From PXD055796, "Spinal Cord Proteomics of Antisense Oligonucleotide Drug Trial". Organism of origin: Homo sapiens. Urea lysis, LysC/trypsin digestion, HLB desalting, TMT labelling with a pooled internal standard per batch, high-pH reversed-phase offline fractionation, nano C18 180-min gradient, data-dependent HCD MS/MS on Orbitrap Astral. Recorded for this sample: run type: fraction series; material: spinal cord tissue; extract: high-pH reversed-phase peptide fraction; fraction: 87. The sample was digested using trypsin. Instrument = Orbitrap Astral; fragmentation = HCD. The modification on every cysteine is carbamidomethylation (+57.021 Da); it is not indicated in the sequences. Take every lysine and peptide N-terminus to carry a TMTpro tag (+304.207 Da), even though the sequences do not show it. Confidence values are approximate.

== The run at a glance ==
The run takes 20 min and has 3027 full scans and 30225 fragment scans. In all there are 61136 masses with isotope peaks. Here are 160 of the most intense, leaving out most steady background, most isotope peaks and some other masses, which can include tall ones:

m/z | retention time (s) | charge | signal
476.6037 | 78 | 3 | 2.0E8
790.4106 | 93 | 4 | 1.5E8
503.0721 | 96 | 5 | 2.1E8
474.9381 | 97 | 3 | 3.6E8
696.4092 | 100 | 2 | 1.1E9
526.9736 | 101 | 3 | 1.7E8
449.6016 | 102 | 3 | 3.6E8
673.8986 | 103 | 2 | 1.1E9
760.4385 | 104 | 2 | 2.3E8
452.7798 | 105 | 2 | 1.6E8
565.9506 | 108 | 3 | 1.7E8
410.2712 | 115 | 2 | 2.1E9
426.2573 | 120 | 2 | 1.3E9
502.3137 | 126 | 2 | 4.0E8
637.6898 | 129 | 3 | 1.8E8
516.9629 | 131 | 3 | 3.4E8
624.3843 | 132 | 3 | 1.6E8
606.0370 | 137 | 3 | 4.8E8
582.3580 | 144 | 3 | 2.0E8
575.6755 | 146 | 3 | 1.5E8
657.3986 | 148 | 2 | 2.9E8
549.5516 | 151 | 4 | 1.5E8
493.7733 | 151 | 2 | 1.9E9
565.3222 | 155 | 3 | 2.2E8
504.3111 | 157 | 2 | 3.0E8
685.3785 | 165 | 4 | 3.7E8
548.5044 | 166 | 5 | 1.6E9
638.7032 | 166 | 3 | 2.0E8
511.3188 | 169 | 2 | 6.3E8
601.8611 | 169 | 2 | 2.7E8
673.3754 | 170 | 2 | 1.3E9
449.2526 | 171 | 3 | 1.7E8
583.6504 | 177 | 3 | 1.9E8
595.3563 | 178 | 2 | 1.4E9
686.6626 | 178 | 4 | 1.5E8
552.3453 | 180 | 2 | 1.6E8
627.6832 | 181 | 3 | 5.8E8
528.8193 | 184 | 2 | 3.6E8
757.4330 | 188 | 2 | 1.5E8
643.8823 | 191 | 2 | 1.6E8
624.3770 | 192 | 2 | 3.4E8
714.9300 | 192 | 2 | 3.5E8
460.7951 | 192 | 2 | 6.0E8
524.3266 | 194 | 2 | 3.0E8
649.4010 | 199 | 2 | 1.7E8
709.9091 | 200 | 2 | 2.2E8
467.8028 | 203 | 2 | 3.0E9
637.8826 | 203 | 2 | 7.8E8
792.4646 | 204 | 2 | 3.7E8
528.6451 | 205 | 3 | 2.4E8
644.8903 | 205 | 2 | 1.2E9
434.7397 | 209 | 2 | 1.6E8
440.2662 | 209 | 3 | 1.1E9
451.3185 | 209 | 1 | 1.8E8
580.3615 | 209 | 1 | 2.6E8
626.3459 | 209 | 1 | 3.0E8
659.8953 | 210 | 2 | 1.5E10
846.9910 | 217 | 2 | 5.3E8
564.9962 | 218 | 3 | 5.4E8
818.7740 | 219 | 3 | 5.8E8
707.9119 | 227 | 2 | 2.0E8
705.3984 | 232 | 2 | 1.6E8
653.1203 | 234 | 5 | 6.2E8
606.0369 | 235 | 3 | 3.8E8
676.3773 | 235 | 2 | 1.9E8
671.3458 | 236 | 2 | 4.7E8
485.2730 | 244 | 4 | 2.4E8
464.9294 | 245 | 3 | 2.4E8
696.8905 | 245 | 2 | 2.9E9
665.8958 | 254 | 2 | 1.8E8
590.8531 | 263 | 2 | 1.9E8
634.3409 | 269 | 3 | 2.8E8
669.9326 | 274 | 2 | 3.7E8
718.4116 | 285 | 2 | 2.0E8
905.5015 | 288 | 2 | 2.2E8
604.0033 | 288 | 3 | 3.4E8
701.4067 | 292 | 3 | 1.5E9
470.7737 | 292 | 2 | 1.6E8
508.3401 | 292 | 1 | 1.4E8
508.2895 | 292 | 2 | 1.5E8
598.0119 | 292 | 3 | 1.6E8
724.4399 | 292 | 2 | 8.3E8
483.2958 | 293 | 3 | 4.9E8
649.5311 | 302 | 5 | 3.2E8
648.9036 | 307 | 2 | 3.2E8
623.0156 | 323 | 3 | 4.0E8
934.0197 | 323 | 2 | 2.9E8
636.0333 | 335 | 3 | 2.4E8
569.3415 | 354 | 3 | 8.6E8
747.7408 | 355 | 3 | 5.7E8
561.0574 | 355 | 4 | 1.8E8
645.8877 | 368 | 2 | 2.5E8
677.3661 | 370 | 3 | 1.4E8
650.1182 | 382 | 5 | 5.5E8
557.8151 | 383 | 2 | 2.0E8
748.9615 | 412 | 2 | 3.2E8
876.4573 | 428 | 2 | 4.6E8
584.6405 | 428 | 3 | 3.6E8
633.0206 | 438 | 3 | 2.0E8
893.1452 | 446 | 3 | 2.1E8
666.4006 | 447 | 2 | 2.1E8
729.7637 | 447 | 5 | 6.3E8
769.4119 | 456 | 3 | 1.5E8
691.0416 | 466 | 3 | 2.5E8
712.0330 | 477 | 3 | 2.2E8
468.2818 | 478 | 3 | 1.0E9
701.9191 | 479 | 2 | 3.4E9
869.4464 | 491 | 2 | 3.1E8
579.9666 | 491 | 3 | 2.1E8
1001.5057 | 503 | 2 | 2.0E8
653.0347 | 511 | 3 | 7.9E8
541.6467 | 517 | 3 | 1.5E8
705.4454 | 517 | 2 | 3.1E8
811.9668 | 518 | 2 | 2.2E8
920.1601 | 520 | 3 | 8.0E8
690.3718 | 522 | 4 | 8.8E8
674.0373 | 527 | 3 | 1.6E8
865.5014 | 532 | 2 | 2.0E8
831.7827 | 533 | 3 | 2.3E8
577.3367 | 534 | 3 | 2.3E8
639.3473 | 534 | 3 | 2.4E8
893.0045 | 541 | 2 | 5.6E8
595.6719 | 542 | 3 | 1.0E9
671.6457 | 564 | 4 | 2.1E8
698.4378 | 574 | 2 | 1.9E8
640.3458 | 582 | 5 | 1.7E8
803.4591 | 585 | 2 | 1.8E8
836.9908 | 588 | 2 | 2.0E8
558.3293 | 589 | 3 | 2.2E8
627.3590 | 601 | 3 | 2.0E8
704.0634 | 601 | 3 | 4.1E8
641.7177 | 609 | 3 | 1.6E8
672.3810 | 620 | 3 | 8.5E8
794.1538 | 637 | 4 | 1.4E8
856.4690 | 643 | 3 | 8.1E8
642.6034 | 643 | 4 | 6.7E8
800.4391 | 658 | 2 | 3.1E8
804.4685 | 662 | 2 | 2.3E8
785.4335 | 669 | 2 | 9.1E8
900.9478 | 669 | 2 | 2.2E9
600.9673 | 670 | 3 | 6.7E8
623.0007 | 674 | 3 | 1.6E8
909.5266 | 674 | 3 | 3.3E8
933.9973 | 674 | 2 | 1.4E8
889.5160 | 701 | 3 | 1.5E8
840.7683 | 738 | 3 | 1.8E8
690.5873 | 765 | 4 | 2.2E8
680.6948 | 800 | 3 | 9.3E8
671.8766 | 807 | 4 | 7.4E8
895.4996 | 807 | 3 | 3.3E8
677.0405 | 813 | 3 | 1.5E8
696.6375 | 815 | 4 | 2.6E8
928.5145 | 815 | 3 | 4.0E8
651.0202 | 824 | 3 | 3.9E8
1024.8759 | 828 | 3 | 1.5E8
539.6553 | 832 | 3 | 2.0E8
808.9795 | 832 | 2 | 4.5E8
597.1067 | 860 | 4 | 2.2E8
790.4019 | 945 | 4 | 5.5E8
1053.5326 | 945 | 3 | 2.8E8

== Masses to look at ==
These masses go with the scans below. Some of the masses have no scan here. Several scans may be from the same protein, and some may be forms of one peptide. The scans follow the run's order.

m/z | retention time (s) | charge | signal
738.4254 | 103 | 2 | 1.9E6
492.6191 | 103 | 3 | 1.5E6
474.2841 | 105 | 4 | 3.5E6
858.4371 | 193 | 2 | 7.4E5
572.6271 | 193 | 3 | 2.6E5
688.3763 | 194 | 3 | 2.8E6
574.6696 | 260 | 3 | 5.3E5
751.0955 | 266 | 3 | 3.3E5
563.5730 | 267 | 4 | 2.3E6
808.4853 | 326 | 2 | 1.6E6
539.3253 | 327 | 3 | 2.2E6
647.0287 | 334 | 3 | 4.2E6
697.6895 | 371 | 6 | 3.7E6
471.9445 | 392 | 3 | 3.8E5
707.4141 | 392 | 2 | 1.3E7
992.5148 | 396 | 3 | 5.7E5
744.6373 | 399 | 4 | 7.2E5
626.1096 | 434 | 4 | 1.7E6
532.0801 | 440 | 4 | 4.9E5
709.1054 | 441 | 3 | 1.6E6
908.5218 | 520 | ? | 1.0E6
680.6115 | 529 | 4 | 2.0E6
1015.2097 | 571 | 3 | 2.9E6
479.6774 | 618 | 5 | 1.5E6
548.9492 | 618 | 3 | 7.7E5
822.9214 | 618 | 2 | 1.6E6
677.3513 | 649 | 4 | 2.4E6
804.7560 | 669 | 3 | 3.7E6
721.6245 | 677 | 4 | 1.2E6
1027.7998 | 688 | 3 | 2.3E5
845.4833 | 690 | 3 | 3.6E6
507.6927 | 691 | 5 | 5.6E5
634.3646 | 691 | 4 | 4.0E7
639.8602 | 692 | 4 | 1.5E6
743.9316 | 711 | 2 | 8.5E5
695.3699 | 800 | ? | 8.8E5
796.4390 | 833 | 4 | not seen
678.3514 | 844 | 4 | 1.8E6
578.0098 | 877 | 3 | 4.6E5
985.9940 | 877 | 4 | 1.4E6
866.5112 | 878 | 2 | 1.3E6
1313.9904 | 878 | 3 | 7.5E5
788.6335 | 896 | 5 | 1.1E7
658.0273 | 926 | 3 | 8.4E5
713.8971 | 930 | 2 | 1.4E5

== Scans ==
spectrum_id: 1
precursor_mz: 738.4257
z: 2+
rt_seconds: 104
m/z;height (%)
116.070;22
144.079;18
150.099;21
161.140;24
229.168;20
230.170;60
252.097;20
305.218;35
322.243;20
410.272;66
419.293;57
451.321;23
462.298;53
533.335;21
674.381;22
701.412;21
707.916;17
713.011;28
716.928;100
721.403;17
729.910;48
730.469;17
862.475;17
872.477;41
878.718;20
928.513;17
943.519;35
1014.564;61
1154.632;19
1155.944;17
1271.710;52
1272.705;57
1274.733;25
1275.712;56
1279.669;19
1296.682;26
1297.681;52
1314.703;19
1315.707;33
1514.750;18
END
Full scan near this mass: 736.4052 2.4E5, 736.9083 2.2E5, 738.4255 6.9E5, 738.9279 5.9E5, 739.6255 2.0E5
Fragment assignments:
ion	m/z
y1+	451.321
y3+	701.412
y6+	872.477
y7+	943.519
y8+	1014.564
b1+	462.298
b2+	533.335
b7+	862.475
p-NH3++	729.910
Suggested sequence: R[Deamidated]AAGGGSYK, fairly high
Source protein: ATP-dependent RNA helicase DDX1 (DDX1, Q92499)

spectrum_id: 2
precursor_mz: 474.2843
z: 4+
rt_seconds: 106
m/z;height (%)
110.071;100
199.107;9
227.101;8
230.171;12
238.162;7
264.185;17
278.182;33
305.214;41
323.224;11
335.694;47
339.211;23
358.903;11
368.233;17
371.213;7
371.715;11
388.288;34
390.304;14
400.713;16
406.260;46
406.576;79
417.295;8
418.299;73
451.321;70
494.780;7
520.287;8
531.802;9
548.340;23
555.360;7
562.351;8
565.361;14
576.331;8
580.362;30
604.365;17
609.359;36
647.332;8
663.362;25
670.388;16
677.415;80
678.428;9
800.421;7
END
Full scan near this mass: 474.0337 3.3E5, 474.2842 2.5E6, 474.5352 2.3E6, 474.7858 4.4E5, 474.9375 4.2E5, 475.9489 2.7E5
Fragment assignments:
ion	m/z
y1+	451.321
y2+	580.362
y3+	677.415
y3++	339.211
b1+	418.299
b2+	555.360
b2++	278.182
b3+	670.388
b3++	335.694
b4+++	368.233
b5++	609.359
b5+++	406.576
y2-H2O+	562.351
y5-NH3++	604.365
a1+	390.304
internal-PE-CO	199.107
internal-PE	227.101
internal-DK	548.340
internal-DKD	663.362
internal-HDKD	800.421
imm H	110.071
intact tag	305.214
Suggested sequence: LHDKDPEK, high
Source protein: Dehydrogenase/reductase SDR family member 11 (DHRS11, Q6UWP2)

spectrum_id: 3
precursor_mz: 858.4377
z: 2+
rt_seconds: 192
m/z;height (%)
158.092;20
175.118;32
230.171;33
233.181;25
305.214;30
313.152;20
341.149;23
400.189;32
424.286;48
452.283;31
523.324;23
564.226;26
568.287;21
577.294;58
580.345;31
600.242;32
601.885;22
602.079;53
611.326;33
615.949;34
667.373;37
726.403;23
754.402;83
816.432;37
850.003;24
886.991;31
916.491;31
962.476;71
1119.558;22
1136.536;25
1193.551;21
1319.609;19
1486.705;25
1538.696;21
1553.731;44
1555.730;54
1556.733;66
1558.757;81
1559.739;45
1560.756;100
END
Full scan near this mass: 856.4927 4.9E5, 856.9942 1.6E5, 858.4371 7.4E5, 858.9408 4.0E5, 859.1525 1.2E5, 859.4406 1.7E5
Fragment assignments:
ion	m/z
y1+	175.118
y9+	962.476
y11+	1136.536
y12+	1193.551
b1+	452.283
b2+	523.324
b3+	580.345
b4+	667.373
b5+	754.402
y1-NH3+	158.092
a1+	424.286
internal-PSQ	313.152
intact tag	305.214
Suggested sequence: FAGSSPSQSSMVAR, fairly high
Source protein: Interleukin-1 receptor-associated kinase 1 (IRAK1, P51617)

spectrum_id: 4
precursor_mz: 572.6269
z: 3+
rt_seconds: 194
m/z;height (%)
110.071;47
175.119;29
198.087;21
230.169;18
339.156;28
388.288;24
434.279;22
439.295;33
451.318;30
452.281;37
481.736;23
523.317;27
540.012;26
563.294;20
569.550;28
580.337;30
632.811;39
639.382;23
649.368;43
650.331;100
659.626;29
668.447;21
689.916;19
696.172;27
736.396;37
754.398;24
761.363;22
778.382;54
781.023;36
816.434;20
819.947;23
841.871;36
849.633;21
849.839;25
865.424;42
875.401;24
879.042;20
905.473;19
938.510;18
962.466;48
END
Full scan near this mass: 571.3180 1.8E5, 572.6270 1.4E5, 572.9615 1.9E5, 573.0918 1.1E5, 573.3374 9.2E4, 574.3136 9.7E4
The same neutral mass as scan 3, in a different charge state and at about the same time. Recurring here: scan 3's b1+, b2+, b3+, b5+, y1+ and y9+.
Fragment assignments:
ion	m/z
y1+	175.119
y5+	563.294
y6+	650.331
y7+	778.382
y8+	865.424
y9+	962.466
y9++	481.736
b1+	452.281
b2+	523.317
b3+	580.337
b5+	754.398
y7-NH3+	761.363
b4-H2O+	649.368
b5-H2O+	736.396
Suggested sequence: FAGSSPSQSSMVAR, high
Source protein: Interleukin-1 receptor-associated kinase 1 (IRAK1, P51617)

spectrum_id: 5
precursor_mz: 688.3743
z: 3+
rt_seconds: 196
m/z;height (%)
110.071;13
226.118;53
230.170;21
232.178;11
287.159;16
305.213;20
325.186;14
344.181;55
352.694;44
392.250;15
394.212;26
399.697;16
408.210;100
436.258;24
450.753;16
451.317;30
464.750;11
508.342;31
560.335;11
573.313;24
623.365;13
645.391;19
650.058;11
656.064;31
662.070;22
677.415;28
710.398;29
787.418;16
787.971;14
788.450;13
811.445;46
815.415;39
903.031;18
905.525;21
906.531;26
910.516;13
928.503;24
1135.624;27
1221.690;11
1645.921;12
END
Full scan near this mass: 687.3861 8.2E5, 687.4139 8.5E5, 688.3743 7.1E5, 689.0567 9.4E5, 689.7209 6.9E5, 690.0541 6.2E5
Fragment assignments:
ion	m/z
y1+	451.317
y2+	508.342
y3+	623.365
y4+	710.398
y5+	811.445
y6+	910.516
y8+	1135.624
b1+	436.258
b2+	573.313
b2++	287.159
b3++	344.181
b4+	815.415
b4++	408.210
b5+	928.503
b5++	464.750
b4-NH3++	399.697
a4+	787.418
internal-PQ	226.118
internal-PQV	325.186
imm H	110.071
intact tag	305.213
Suggested sequence: MHNQIPQVTSDGK, high
Source protein: ATP-dependent RNA helicase DDX1 (DDX1, Q92499)

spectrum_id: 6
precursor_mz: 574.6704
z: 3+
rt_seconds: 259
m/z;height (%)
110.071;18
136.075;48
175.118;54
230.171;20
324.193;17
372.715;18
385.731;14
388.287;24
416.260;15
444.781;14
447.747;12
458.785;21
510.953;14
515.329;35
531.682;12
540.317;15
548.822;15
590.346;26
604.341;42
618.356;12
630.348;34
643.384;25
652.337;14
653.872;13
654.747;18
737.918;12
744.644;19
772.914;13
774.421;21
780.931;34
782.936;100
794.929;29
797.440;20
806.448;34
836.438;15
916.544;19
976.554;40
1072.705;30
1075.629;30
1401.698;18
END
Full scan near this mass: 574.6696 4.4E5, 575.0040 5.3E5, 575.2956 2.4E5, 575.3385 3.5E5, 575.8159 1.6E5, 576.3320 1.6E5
Fragment assignments:
ion	m/z
y1+	175.118
y3+	416.260
y4+	515.329
y5+	643.384
y6+	806.448
y8+	976.554
y9+	1075.629
b3++	324.193
b6+	916.544
b6++	458.785
b7++	540.317
b8++	604.341
b9++	653.872
b3-NH3+	630.348
imm Y	136.075
Suggested sequence: RGEVGIYQVQLR, high
Source protein: Integrin beta-4 (ITGB4, P16144)

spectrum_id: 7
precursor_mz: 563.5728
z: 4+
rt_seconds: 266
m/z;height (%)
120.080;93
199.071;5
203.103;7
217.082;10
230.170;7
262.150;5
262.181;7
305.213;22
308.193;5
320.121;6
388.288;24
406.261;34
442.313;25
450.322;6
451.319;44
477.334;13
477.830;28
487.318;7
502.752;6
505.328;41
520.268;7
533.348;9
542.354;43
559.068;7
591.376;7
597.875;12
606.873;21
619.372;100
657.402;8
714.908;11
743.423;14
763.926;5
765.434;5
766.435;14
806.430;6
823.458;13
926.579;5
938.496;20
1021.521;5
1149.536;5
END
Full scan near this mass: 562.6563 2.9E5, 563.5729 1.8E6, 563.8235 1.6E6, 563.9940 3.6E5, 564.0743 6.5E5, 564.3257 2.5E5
Fragment assignments:
ion	m/z
y1+	451.319
y2++	442.313
y3++	477.830
y4++	542.354
y5++	606.873
y6++	657.402
y7++	714.908
y8++	743.423
b1+	406.261
b2+	505.328
b3+	619.372
b4+	766.435
b5+	823.458
b6+	938.496
y4-H2O++	533.348
y5-H2O++	597.875
b2-H2O+	487.318
b5-NH3+	806.430
b7-H2O+	1021.521
a2+	477.334
a3+	591.376
p-H2O++++	559.068
internal-DT-H2O	199.071
internal-DT	217.082
internal-FGD	320.121
imm F	120.080
intact tag	305.213
Suggested sequence: TVNFGDTEEAKK, high
Source protein: Alpha-1-antitrypsin (SERPINA1, P01009)

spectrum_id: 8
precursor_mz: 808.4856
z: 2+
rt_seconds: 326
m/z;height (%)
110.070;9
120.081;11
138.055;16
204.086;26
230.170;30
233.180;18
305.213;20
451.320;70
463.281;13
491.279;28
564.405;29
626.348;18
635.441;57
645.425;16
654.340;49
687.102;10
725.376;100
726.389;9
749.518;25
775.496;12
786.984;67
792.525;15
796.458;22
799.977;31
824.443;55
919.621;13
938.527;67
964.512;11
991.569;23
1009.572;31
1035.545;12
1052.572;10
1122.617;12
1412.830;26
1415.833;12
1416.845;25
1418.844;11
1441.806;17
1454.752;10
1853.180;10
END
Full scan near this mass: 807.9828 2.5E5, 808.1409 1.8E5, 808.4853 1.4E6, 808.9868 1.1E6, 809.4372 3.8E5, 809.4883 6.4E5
Fragment assignments:
ion	m/z
y1+	451.320
y2+	564.405
y3+	635.441
y4+	792.525
b2+	491.279
b3+	654.340
b4+	725.376
b5+	824.443
b7+	1052.572
y4-NH3+	775.496
b6-NH3+	964.512
b7-NH3+	1035.545
a2+	463.281
a3+	626.348
p-NH3++	799.977
intact tag	305.213
Suggested sequence: GEYAVR[Deamidated]AIK, fairly high
Source protein: ATP-dependent RNA helicase DDX1 (DDX1, Q92499)

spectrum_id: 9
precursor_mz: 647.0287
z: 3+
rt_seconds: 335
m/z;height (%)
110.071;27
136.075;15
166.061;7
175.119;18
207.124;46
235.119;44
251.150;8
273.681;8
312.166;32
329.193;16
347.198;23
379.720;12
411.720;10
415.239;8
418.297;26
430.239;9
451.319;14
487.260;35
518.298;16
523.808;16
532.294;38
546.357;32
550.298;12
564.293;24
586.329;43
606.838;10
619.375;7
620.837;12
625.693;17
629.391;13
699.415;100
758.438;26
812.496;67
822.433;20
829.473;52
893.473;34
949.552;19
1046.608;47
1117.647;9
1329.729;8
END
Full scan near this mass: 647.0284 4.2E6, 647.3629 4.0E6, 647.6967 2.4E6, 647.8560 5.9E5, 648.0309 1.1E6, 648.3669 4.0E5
Fragment assignments:
ion	m/z
y1+	175.119
y3+	329.193
y4+	430.239
y5+	487.260
y6+	586.329
y7+	699.415
y8+	812.496
y9+	949.552
y10+	1046.608
y10++	523.808
y11+	1117.647
b1+	418.297
b2+	546.357
b4+	822.433
b5+	893.473
b7++	564.293
b8++	620.837
y3-NH3+	312.166
y13-CH4SO+	1329.729
b3-CH4SO+	629.391
b4-CH4SO+	758.438
b5-CH4SO+	829.473
p-CH4SO+++	625.693
internal-PH-CO	207.124
internal-PH	235.119
internal-HI	251.150
imm H	110.071
Suggested sequence: LQM[Oxidation]EAPHIIVGTPGR, high
Source protein: Eukaryotic initiation factor 4A-I (EIF4A1, P60842)

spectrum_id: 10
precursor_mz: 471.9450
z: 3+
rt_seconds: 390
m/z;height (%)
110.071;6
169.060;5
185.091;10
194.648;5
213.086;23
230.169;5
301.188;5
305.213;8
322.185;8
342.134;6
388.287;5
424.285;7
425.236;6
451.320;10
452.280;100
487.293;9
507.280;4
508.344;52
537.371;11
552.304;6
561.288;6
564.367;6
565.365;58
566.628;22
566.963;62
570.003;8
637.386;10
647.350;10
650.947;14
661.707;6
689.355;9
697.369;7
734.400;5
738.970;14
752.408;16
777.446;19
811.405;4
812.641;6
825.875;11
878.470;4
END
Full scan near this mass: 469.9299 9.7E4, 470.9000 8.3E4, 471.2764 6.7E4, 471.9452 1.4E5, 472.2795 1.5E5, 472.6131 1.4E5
Fragment assignments:
ion	m/z
y1+	451.320
y2+	508.344
y3+	637.386
y4+	752.408
y5++	425.236
b1+	452.280
b2+	565.365
b4+	777.446
y4-H2O+	734.400
a1+	424.285
a2+	537.371
internal-PD-CO	185.091
internal-PD	213.086
intact tag	305.213
Suggested sequence: FLPDEGK, high
Source protein: Alpha-1-antitrypsin (SERPINA1, P01009)

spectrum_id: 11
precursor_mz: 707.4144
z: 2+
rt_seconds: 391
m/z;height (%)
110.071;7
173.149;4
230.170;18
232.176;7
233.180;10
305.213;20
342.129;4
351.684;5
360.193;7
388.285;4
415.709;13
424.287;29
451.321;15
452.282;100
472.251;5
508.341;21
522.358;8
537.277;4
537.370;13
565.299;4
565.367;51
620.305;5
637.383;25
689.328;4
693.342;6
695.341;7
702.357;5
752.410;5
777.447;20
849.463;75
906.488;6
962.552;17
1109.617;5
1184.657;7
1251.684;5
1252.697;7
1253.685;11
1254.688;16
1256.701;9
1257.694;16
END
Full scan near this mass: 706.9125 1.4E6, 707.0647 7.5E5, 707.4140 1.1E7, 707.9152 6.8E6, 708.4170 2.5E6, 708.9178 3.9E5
The same neutral mass as scan 10, at another charge and at about the same time. The peaks in common include that scan's b1+, b2+, b4+, y1+, y2+, y3+ and y4+.
Fragment assignments:
ion	m/z
y1+	451.321
y2+	508.341
y3+	637.383
y4+	752.410
y5+	849.463
y6+	962.552
b1+	452.282
b2+	565.367
b4+	777.447
b5+	906.488
a1+	424.287
a2+	537.370
internal-PDE	342.129
intact tag	305.213
Suggested sequence: FLPDEGK, high
Source protein: Alpha-1-antitrypsin (SERPINA1, P01009)

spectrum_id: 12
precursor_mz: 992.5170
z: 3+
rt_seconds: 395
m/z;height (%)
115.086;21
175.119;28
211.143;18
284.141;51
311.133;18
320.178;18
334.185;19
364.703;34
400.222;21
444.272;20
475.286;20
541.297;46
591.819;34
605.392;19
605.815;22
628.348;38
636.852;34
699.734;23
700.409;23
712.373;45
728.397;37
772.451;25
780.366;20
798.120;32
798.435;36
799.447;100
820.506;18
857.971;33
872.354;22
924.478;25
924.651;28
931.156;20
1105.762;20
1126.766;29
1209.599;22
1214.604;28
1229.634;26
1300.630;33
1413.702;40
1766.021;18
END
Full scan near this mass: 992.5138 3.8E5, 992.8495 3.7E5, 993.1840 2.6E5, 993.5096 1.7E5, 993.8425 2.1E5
Fragment assignments:
ion	m/z
y1+	175.119
y12+	1229.634
y14+	1413.702
y26++	1300.630
b5+	728.397
b5++	364.703
b6+	799.447
b6++	400.222
b9++	605.815
b4-H2O++	320.178
a5+	700.409
Suggested sequence: AHSGAAPWQPLAAPSGASAQAAEQLQR, fairly high
Source protein: Interleukin-1 receptor-associated kinase 1 (IRAK1, P51617)

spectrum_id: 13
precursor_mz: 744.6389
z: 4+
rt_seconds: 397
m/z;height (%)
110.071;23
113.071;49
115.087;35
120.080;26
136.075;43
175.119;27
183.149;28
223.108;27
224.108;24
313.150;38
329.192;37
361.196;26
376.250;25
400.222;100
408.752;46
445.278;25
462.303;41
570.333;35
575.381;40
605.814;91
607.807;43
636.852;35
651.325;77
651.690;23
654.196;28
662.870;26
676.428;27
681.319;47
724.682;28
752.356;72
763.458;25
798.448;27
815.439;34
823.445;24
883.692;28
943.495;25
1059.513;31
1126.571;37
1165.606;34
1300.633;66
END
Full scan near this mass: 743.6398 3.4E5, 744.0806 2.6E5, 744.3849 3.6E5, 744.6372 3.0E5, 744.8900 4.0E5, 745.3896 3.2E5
Same neutral mass as scan 12, at another charge and at about the same time. Recurring here: scan 12's b6++, b9++, y1+ and y26++.
Fragment assignments:
ion	m/z
y1+	175.119
y7+	815.439
y8+	943.495
y26++	1300.633
b1+	376.250
b6++	400.222
b9++	605.814
internal-APSG	313.150
imm H	110.071
Suggested sequence: AHSGAAPWQPLAAPSGASAQAAEQLQR, low
Source protein: Interleukin-1 receptor-associated kinase 1 (IRAK1, P51617), if the peptide is right

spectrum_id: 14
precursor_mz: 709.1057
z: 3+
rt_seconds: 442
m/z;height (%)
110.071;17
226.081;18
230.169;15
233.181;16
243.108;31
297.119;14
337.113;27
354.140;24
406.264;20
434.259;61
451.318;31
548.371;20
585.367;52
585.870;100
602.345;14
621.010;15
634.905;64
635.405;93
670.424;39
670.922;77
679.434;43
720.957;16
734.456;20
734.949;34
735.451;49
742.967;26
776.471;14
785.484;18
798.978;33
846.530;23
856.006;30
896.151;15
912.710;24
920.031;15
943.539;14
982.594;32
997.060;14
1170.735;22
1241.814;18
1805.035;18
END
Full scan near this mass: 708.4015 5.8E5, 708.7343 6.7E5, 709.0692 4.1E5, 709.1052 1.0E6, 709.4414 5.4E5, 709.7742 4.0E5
Fragment assignments:
ion	m/z
y1+	451.318
y10++	846.530
b1+	434.259
b3+	602.345
b6+	943.539
a1+	406.264
Suggested sequence: EPAVLELEGKK, fairly high
Source protein: Adenylyl cyclase-associated protein 1 (CAP1, Q01518)

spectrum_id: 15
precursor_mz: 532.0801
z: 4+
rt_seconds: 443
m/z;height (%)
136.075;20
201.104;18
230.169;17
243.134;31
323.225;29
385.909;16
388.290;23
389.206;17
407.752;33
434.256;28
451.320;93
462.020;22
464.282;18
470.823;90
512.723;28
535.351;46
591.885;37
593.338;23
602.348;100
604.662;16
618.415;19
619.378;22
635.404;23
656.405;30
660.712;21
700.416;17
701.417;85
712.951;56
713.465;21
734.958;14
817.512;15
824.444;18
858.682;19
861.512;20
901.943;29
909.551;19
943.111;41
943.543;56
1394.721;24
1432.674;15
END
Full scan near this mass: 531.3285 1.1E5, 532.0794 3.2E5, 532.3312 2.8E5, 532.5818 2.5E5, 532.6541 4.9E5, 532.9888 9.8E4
Same neutral mass as scan 14, at another charge and at about the same time. Recurring here: scan 14's b1+, b3+, b6+ and y1+.
Fragment assignments:
ion	m/z
y1+	451.320
y3++	470.823
y4++	535.351
y5++	591.885
y6++	656.405
y7++	712.951
b1+	434.256
b3+	602.348
b4+	701.417
b6+	943.543
internal-LE	243.134
Suggested sequence: EPAVLELEGKK, high
Source protein: Adenylyl cyclase-associated protein 1 (CAP1, Q01518)

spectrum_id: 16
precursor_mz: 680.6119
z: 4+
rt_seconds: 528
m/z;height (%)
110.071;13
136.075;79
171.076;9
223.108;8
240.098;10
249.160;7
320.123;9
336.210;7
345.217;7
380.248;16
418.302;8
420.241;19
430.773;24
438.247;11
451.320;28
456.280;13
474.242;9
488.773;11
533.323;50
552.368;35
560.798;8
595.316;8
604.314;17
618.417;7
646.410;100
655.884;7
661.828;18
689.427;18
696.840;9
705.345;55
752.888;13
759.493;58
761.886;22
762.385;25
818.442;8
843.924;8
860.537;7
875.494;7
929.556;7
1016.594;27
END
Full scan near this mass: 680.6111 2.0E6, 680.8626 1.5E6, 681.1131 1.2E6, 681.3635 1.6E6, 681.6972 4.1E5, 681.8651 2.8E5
Fragment assignments:
ion	m/z
y1+	451.320
y2+	552.368
y3+	689.427
y3++	345.217
y5+	875.494
y5++	438.247
y6++	488.773
y8++	560.798
y9++	604.314
y10++	661.828
y11++	705.345
y12++	761.886
b1+	420.241
b2+	533.323
b3+	646.410
b4+	759.493
b5+	860.537
y3-H2O++	336.210
y9-H2O++	595.316
y12-H2O++	752.888
b6-H2O+	929.556
b7-H2O+	1016.594
a3+	618.417
imm H	110.071
imm Y	136.075
y12++ isotope	762.385
Suggested sequence: DLLLTSSYLSDSGSTGEHTK, high
Source protein: Amino acid transporter heavy chain SLC3A2 (SLC3A2, P08195)

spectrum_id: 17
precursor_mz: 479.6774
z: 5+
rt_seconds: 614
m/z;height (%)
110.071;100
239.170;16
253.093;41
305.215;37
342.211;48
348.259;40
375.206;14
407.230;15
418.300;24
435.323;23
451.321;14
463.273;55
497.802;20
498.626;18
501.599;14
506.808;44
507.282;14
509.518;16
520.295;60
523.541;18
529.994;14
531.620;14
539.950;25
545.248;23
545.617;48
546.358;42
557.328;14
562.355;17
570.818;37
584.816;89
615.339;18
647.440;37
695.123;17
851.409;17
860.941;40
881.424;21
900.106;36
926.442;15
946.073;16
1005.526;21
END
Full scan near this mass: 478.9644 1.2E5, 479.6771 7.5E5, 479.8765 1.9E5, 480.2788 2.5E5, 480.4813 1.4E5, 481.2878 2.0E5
Fragment assignments:
ion	m/z
y1+	451.321
y3+	647.440
y6++	506.808
y7++	557.328
b1+	418.300
b2+	546.358
b3++	342.211
b5++	463.273
b6++	520.295
b7++	584.816
b10+++	507.282
b11+++	545.617
y6-H2O++	497.802
internal-HD	253.093
imm H	110.071
intact tag	305.215
Suggested sequence: LQHLENELTHDIIT[Dehydrated]K, fairly high
Source protein: Alpha-1-antitrypsin (SERPINA1, P01009)

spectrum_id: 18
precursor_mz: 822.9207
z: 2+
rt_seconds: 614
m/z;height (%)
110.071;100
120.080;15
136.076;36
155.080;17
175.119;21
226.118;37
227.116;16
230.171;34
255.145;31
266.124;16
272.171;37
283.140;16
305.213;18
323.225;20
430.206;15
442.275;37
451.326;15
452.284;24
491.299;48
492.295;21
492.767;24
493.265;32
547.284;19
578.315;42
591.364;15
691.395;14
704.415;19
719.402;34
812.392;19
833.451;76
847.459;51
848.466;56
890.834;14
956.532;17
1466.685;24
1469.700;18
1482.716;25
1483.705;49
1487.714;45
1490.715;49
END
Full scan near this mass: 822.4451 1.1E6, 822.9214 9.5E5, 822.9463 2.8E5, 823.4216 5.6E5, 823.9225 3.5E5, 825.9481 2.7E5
Fragment assignments:
ion	m/z
y1+	175.119
y2+	272.171
y4+	442.275
y6+	704.415
y7+	833.451
b1+	452.284
b4+	812.392
y2-NH3+	255.145
imm F	120.080
imm Y	136.076
intact tag	305.213
Suggested sequence: FNMDEYVGLPR, high
Source protein: Glucosamine-6-phosphate deaminase 2 (GNPDA2, Q8TDQ7) (or a close relative)

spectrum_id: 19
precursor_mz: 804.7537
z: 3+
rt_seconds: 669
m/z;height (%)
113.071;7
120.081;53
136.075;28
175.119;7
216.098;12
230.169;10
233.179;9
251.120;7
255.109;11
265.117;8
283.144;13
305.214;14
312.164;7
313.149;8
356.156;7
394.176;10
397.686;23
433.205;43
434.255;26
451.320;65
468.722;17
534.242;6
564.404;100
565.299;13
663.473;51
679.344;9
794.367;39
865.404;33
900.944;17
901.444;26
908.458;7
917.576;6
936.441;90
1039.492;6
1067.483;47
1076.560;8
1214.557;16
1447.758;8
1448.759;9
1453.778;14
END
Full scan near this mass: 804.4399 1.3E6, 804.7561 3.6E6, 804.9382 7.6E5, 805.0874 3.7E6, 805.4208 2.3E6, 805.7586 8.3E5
Fragment assignments:
ion	m/z
y1+	451.320
y2+	564.404
y3+	663.473
b1+	434.255
b2+	565.299
b3+	679.344
b4+	794.367
b5+	865.404
b6+	936.441
b7+	1067.483
b8+	1214.557
y5-NH3+	917.576
a7+	1039.492
internal-TN	216.098
internal-YT	265.117
imm F	120.081
imm Y	136.075
intact tag	305.214
Suggested sequence: EMNDAAMFYTNR[Deamidated]VLK, high
Source protein: Adenylyl cyclase-associated protein 1 (CAP1, Q01518)

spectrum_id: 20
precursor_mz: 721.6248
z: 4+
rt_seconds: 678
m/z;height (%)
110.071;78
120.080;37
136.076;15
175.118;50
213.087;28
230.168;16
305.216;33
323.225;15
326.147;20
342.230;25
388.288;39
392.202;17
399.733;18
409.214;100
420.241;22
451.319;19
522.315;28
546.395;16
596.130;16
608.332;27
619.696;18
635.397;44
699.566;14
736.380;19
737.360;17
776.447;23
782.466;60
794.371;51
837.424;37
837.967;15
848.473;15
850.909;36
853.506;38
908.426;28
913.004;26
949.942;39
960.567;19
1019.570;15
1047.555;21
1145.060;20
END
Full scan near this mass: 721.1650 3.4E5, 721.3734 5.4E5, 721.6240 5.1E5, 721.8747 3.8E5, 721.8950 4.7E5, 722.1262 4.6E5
Fragment assignments:
ion	m/z
y1+	175.118
y4+	522.315
y5+	635.397
y6+	782.466
y7+	853.506
b1+	420.241
b4+	736.380
b5+	837.424
b7+	1047.555
b10++	737.360
b11++	794.371
b12++	850.909
b13++	908.426
y3-NH3+	392.202
b14-H2O++	949.942
a7+	1019.570
imm H	110.071
imm F	120.080
intact tag	305.216
Suggested sequence: DTSQTPLHCENLDTLAFILPHR as its M+1 isotope, high
Source protein: Ectonucleotide pyrophosphatase/phosphodiesterase family member 1 (ENPP1, P22413)

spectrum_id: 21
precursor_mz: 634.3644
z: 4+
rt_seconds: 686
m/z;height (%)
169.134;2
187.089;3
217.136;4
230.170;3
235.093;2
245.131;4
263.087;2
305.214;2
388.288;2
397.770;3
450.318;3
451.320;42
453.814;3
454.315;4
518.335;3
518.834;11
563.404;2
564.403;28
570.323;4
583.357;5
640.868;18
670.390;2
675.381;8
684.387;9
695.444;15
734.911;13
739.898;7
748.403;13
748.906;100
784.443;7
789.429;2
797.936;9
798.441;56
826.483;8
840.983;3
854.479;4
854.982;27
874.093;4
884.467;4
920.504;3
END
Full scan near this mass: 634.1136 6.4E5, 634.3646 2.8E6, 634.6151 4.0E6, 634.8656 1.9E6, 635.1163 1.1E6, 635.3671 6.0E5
Fragment assignments:
ion	m/z
y1+	451.320
y2+	564.403
y3+	695.444
y4+	826.483
b2++	397.770
b3++	454.315
b4++	518.834
b5++	583.357
b6++	640.868
b7++	684.387
b8++	748.906
b9++	798.441
b10++	854.982
b11++	920.504
b7-H2O++	675.381
b8-H2O++	739.898
b9-H2O++	789.429
internal-LM-CO	217.136
internal-MM-CO	235.093
internal-LM	245.131
internal-MM	263.087
intact tag	305.214
Suggested sequence: GKIEEDSEVLMMIK, high
Source protein: Protein CutA (CUTA, O60888)

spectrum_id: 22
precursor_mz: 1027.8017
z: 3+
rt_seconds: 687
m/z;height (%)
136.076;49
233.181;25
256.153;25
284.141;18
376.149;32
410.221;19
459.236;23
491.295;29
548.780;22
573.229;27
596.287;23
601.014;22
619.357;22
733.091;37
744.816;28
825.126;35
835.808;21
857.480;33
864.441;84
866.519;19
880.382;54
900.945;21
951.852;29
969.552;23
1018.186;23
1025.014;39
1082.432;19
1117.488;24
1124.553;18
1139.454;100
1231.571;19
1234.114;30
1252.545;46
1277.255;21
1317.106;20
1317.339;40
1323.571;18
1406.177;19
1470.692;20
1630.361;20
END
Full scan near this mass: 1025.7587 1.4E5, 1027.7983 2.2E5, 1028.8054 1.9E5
Fragment assignments:
ion	m/z
y7+	880.382
y9+	1082.432
y10+	1139.454
y11+	1252.545
y12+	1323.571
b1+	491.295
b2+	619.357
b4+	864.441
b6+	1124.553
internal-PYD	376.149
imm Y	136.076
Suggested sequence: WQMNPYDRGSAFAIGSDGLCCQSR as its M+1 isotope, fairly high
Source protein: ATP-dependent RNA helicase DDX1 (DDX1, Q92499)

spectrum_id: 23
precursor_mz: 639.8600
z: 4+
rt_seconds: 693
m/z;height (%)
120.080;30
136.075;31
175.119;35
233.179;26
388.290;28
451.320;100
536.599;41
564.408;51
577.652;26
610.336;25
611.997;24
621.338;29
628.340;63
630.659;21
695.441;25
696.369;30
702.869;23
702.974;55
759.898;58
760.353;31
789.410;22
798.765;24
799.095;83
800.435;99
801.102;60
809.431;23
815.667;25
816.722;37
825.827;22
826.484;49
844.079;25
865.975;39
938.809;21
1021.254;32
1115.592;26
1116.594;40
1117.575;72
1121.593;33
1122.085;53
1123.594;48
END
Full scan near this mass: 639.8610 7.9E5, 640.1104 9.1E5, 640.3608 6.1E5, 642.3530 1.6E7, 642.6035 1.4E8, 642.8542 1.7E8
Relative to scan 21, this peptide measures about 21.98 Da heavier. The peaks in common include scan 21's y1+, y2+, y3+ and y4+. Shifted by that mass, divided by the ion's charge: that scan's b8++ to 759.898, b9++ to 809.431, b10++ to 865.975.
Fragment assignments:
ion	m/z
y1+	451.320
y2+	564.408
y3+	695.441
y4+	826.484
y9++	696.369
b8++	759.898
b9++	809.431
b10++	865.975
b9-H2O++	800.435
Suggested sequence: GKIEEDSEVLMMIK, carrying a sodium ion in place of a proton (+21.982 Da) at an undetermined site, fairly high
Source protein: Protein CutA (CUTA, O60888)

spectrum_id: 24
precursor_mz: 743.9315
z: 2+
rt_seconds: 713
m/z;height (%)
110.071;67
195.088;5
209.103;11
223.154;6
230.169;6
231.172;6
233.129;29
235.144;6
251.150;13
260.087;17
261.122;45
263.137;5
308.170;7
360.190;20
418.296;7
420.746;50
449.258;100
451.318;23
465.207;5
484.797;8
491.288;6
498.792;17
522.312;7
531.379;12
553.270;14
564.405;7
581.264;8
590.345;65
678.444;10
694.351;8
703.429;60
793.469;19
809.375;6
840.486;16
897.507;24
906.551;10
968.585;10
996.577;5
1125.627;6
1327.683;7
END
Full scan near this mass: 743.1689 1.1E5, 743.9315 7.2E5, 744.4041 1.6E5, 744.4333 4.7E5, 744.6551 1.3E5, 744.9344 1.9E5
Fragment assignments:
ion	m/z
y2+	231.172
y4+	491.288
y10+	1125.627
b3+	590.345
b4+	703.429
b5+	840.486
b5++	420.746
b6+	897.507
b6++	449.258
b7+	996.577
b7++	498.792
a7+	968.585
internal-HG	195.088
internal-IH-CO	223.154
internal-PY-CO	233.129
internal-YV-CO	235.144
internal-IH	251.150
internal-PY	261.122
internal-YV	263.137
internal-IHG	308.170
internal-VPY	360.190
imm H	110.071
Suggested sequence: GIDIHGVPYVI, high
Source protein: ATP-dependent RNA helicase DDX1 (DDX1, Q92499)

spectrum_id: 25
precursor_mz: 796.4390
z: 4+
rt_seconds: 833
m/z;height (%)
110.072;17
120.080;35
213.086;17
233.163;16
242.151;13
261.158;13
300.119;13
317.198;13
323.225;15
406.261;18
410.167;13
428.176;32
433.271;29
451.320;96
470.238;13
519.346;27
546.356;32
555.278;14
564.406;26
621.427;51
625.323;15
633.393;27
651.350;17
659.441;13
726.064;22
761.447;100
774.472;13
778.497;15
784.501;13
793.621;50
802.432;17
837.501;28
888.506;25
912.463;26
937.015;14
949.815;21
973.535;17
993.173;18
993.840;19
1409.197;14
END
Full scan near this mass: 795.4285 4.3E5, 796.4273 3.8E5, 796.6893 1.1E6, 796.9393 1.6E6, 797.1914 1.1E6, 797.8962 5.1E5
Fragment assignments:
ion	m/z
y1+	451.320
y2+	564.406
y3+	621.427
y5+	837.501
b1+	406.261
b2+	519.346
b3+	633.393
b4+	761.447
b6+	973.535
internal-PD	213.086
internal-LF-CO	233.163
internal-QL	242.151
internal-LF	261.158
internal-PDS	300.119
internal-QPDS	428.176
imm F	120.080
Suggested sequence: TLNQPDSQLQLTTGNGLFLSEGLK, fairly high
Source protein: Alpha-1-antitrypsin (SERPINA1, P01009)

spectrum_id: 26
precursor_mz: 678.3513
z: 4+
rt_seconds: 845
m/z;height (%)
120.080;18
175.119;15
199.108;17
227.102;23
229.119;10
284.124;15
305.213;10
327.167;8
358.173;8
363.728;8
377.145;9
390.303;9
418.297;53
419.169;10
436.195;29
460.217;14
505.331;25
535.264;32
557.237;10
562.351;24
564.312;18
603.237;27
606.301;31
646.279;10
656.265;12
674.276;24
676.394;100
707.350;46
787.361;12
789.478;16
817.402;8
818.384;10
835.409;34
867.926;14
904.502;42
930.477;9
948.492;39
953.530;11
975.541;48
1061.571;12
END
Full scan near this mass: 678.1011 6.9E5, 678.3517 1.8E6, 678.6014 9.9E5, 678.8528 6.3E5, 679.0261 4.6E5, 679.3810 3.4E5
Fragment assignments:
ion	m/z
y1+	175.119
y3+	436.195
y4+	535.264
y5+	606.301
y6+	707.350
y7+	835.409
y8+	948.492
y9+	1061.571
y16++	867.926
b1+	418.297
b2+	505.331
b3+	562.351
b4+	676.394
b5+	789.478
b6+	904.502
b7+	975.541
y3-NH3+	419.169
y7-H2O+	817.402
y7-NH3+	818.384
y8-H2O+	930.477
a1+	390.303
internal-PE-CO	199.108
internal-PE	227.102
internal-LD	229.119
internal-DAP	284.124
internal-GGFD	377.145
internal-PEGGFD	603.237
imm F	120.080
intact tag	305.213
Suggested sequence: ISGNLDAPEGGFDAILQTAVCTR as its M+1 isotope, high
Source protein: Integrin beta-4 (ITGB4, P16144)

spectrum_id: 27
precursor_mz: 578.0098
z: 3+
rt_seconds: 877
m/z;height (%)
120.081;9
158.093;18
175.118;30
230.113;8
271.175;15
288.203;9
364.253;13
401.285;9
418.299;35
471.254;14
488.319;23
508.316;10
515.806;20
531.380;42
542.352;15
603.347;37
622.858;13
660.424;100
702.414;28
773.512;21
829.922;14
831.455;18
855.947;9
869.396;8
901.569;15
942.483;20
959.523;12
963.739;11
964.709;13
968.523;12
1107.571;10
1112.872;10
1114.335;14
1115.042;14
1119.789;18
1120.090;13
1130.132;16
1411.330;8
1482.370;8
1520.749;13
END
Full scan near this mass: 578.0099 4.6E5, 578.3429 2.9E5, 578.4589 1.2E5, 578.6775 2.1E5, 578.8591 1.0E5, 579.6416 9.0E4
Fragment assignments:
ion	m/z
y1+	175.118
y2+	288.203
y3+	401.285
y4+	488.319
y5+	603.347
y6+	702.414
y7+	831.455
y8+	959.523
b1+	418.299
b2+	531.380
b3+	660.424
b4+	773.512
b5+	901.569
y1-NH3+	158.093
y2-NH3+	271.175
y8-NH3+	942.483
y8-H2O++	471.254
Suggested sequence: LLELQEVDSLLR, high
Source protein: Integrin beta-4 (ITGB4, P16144)

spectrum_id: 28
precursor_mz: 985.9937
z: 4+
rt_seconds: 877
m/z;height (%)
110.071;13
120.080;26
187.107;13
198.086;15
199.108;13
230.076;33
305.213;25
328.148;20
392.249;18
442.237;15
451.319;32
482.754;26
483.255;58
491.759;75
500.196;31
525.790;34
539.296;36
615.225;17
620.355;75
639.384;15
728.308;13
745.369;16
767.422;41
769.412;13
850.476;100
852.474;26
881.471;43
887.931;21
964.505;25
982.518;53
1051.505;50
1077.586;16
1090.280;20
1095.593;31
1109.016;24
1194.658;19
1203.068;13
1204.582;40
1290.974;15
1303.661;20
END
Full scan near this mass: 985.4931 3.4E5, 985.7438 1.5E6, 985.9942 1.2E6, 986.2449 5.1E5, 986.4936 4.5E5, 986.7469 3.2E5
Fragment assignments:
ion	m/z
y1+	451.319
y3+	639.384
y5+	850.476
y8+	1204.582
y9+	1303.661
y10++	745.369
y13++	887.931
y16++	1051.505
y17++	1109.016
b1+	392.249
b3+	620.355
b4+	767.422
b5+	881.471
b6+	982.518
b7+	1095.593
b8+	1194.658
b6-H2O+	964.505
b7-H2O+	1077.586
internal-SV	187.107
internal-DN	230.076
internal-PET	328.148
internal-PETGD	500.196
imm H	110.071
imm F	120.080
intact tag	305.213
Suggested sequence: SLDFNTLVDNISVDPETGDLWVGCHPNGMK as its M+2 isotope, high
Source protein: Serum paraoxonase/arylesterase 1 (PON1, P27169)

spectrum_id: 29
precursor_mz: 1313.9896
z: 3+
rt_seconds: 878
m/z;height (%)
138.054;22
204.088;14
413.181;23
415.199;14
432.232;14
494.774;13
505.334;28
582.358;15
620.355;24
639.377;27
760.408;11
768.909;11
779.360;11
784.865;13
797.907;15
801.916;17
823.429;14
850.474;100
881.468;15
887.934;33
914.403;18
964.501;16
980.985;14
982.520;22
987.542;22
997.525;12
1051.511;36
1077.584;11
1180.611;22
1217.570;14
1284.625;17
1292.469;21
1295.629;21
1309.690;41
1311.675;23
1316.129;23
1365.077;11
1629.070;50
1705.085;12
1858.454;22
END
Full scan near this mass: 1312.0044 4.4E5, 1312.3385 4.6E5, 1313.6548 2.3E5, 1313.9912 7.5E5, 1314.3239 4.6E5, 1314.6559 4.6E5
Fragment assignments:
ion	m/z
y2+	582.358
y3+	639.377
y5+	850.474
y6+	987.542
y11++	801.916
y13++	887.934
y16++	1051.511
b2+	505.334
b3+	620.355
b5+	881.468
b6+	982.520
b9+	1309.690
b6-H2O+	964.501
b7-H2O+	1077.584
internal-DLW	415.199
Suggested sequence: SLDFNTLVDNISVDPETGDLWVGCHPNGMK as its M+1 isotope, fairly high
Source protein: Serum paraoxonase/arylesterase 1 (PON1, P27169)

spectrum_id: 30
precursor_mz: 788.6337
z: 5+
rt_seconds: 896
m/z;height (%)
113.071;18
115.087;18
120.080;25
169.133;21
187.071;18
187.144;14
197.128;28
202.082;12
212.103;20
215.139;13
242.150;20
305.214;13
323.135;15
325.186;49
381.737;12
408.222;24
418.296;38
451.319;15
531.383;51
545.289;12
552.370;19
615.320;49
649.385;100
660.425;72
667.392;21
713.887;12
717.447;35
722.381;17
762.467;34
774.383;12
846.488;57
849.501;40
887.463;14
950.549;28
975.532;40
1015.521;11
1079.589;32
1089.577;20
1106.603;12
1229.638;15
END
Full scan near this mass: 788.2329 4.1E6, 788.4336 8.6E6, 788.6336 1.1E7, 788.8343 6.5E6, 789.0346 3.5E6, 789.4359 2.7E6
Fragment assignments: -
Suggested sequence: unidentified

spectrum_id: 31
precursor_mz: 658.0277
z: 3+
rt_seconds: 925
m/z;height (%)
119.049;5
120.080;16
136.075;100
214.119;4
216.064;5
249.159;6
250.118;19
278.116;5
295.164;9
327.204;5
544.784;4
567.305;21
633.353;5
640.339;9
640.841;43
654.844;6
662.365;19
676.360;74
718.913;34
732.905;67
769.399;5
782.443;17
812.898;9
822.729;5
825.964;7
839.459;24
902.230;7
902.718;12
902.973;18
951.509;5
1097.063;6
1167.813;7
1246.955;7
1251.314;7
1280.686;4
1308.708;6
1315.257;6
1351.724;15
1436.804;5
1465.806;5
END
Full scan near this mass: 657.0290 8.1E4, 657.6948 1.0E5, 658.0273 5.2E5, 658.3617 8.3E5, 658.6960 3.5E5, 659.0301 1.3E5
Fragment assignments:
ion	m/z
y2+	295.164
y7+	839.459
b3+	662.365
b7++	567.305
b8+	1280.686
b8++	640.841
b9+	1351.724
b9++	676.360
b10++	732.905
b11++	782.443
internal-VN	214.119
internal-LVN	327.204
imm F	120.080
imm Y	136.075
Suggested sequence: ELDRDTVFALVNYI, high
Source protein: Alpha-1-antitrypsin (SERPINA1, P01009)

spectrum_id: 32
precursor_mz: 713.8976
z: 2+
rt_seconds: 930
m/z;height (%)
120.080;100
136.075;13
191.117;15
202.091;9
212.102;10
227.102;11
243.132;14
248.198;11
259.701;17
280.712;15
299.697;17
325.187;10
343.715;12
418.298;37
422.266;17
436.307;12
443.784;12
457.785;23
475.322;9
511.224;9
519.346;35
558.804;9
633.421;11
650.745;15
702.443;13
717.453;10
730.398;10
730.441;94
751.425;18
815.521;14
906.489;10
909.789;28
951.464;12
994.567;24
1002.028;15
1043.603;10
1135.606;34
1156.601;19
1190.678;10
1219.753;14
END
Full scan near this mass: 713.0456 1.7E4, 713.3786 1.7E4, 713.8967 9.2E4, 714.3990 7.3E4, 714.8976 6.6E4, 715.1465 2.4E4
Fragment assignments:
ion	m/z
b1+	418.298
b2+	519.346
b4+	730.441
b7+	1043.603
b8+	1190.678
a4+	702.443
internal-PNL	325.187
imm F	120.080
Suggested sequence: ITPNLAEFAF, high
Source protein: Alpha-1-antitrypsin (SERPINA1, P01009)

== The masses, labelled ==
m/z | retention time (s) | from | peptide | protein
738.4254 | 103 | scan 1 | R[Deamidated]AAGGGSYK | DDX1
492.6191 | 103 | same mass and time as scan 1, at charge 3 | R[Deamidated]AAGGGSYK | DDX1
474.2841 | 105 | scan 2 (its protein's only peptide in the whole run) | LHDKDPEK | DHRS11 (rests on one peptide)
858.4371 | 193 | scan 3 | FAGSSPSQSSMVAR | IRAK1
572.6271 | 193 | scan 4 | FAGSSPSQSSMVAR | IRAK1
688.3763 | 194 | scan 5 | MHNQIPQVTSDGK | DDX1
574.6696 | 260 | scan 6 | RGEVGIYQVQLR | ITGB4
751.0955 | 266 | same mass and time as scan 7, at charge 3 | TVNFGDTEEAKK | SERPINA1
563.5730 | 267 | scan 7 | TVNFGDTEEAKK | SERPINA1
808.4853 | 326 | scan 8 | GEYAVR[Deamidated]AIK | DDX1
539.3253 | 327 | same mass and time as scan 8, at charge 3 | GEYAVR[Deamidated]AIK | DDX1
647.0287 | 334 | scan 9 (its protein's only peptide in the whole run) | LQM[Oxidation]EAPHIIVGTPGR | EIF4A1 (rests on one peptide)
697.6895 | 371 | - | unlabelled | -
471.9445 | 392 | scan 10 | FLPDEGK | SERPINA1
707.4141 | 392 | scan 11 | FLPDEGK | SERPINA1
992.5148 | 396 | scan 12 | AHSGAAPWQPLAAPSGASAQAAEQLQR | IRAK1
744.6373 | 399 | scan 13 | AHSGAAPWQPLAAPSGASAQAAEQLQR (uncertain) | IRAK1, if the peptide is right
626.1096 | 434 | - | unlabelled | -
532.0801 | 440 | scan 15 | EPAVLELEGKK | CAP1
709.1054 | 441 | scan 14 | EPAVLELEGKK | CAP1
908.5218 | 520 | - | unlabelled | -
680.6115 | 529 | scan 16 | DLLLTSSYLSDSGSTGEHTK | SLC3A2
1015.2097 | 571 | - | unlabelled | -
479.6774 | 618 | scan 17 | LQHLENELTHDIIT[Dehydrated]K | SERPINA1
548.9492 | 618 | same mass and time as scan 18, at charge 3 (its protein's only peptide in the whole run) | FNMDEYVGLPR | GNPDA2 (or a close relative) (rests on one peptide)
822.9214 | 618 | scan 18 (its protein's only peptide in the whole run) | FNMDEYVGLPR | GNPDA2 (or a close relative) (rests on one peptide)
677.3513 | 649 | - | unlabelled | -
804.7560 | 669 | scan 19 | EMNDAAMFYTNR[Deamidated]VLK | CAP1
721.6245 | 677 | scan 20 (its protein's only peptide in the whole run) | DTSQTPLHCENLDTLAFILPHR as its M+1 isotope | ENPP1 (rests on one peptide)
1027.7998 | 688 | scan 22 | WQMNPYDRGSAFAIGSDGLCCQSR as its M+1 isotope | DDX1
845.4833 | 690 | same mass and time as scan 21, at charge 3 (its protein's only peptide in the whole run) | GKIEEDSEVLMMIK | CUTA (rests on one peptide)
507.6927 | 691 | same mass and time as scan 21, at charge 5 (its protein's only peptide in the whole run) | GKIEEDSEVLMMIK | CUTA (rests on one peptide)
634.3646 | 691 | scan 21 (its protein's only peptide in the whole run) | GKIEEDSEVLMMIK | CUTA (rests on one peptide)
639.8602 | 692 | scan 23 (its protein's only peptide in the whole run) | GKIEEDSEVLMMIK + a sodium ion in place of a proton (+21.982 Da) (site open) | CUTA (rests on one peptide)
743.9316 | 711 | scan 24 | GIDIHGVPYVI | DDX1
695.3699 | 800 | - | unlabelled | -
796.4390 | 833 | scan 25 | TLNQPDSQLQLTTGNGLFLSEGLK | SERPINA1
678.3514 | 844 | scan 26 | ISGNLDAPEGGFDAILQTAVCTR as its M+1 isotope | ITGB4
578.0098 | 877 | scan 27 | LLELQEVDSLLR | ITGB4
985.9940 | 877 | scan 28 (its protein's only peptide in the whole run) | SLDFNTLVDNISVDPETGDLWVGCHPNGMK as its M+2 isotope | PON1 (rests on one peptide)
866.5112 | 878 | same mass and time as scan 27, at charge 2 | LLELQEVDSLLR | ITGB4
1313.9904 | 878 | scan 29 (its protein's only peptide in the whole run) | SLDFNTLVDNISVDPETGDLWVGCHPNGMK as its M+1 isotope | PON1 (rests on one peptide)
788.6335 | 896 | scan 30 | unlabelled | -
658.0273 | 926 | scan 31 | ELDRDTVFALVNYI | SERPINA1
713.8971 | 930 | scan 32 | ITPNLAEFAF | SERPINA1

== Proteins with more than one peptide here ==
- Scans 1, 5, 8, 22 and 24: 5 peptides of ATP-dependent RNA helicase DDX1 (DDX1, Q92499). These scans cover residues 91-114, 387-399, 494-502, 578-588 and 694-702 of its 740 residues.
- Scans 3, 4 and 12: 2 peptides of Interleukin-1 receptor-associated kinase 1 (IRAK1, P51617). These scans cover residues 367-380 and 554-580 of its 712 residues. Scan 13 may belong here too.
- Scans 6, 26 and 27: 3 peptides of Integrin beta-4 (ITGB4, P16144). These scans cover residues 225-247, 402-413 and 1061-1072 of its 1822 residues.
- Scans 7, 10, 11, 17, 25, 31 and 32: 6 peptides of Alpha-1-antitrypsin (SERPINA1, P01009). These scans cover residues 50-59, 126-149, 168-179, 199-212 and 277-298 of its 418 residues.
- Scans 14, 15 and 19: 2 peptides of Adenylyl cyclase-associated protein 1 (CAP1, Q01518). These scans cover residues 156-170 and 318-328 of its 475 residues.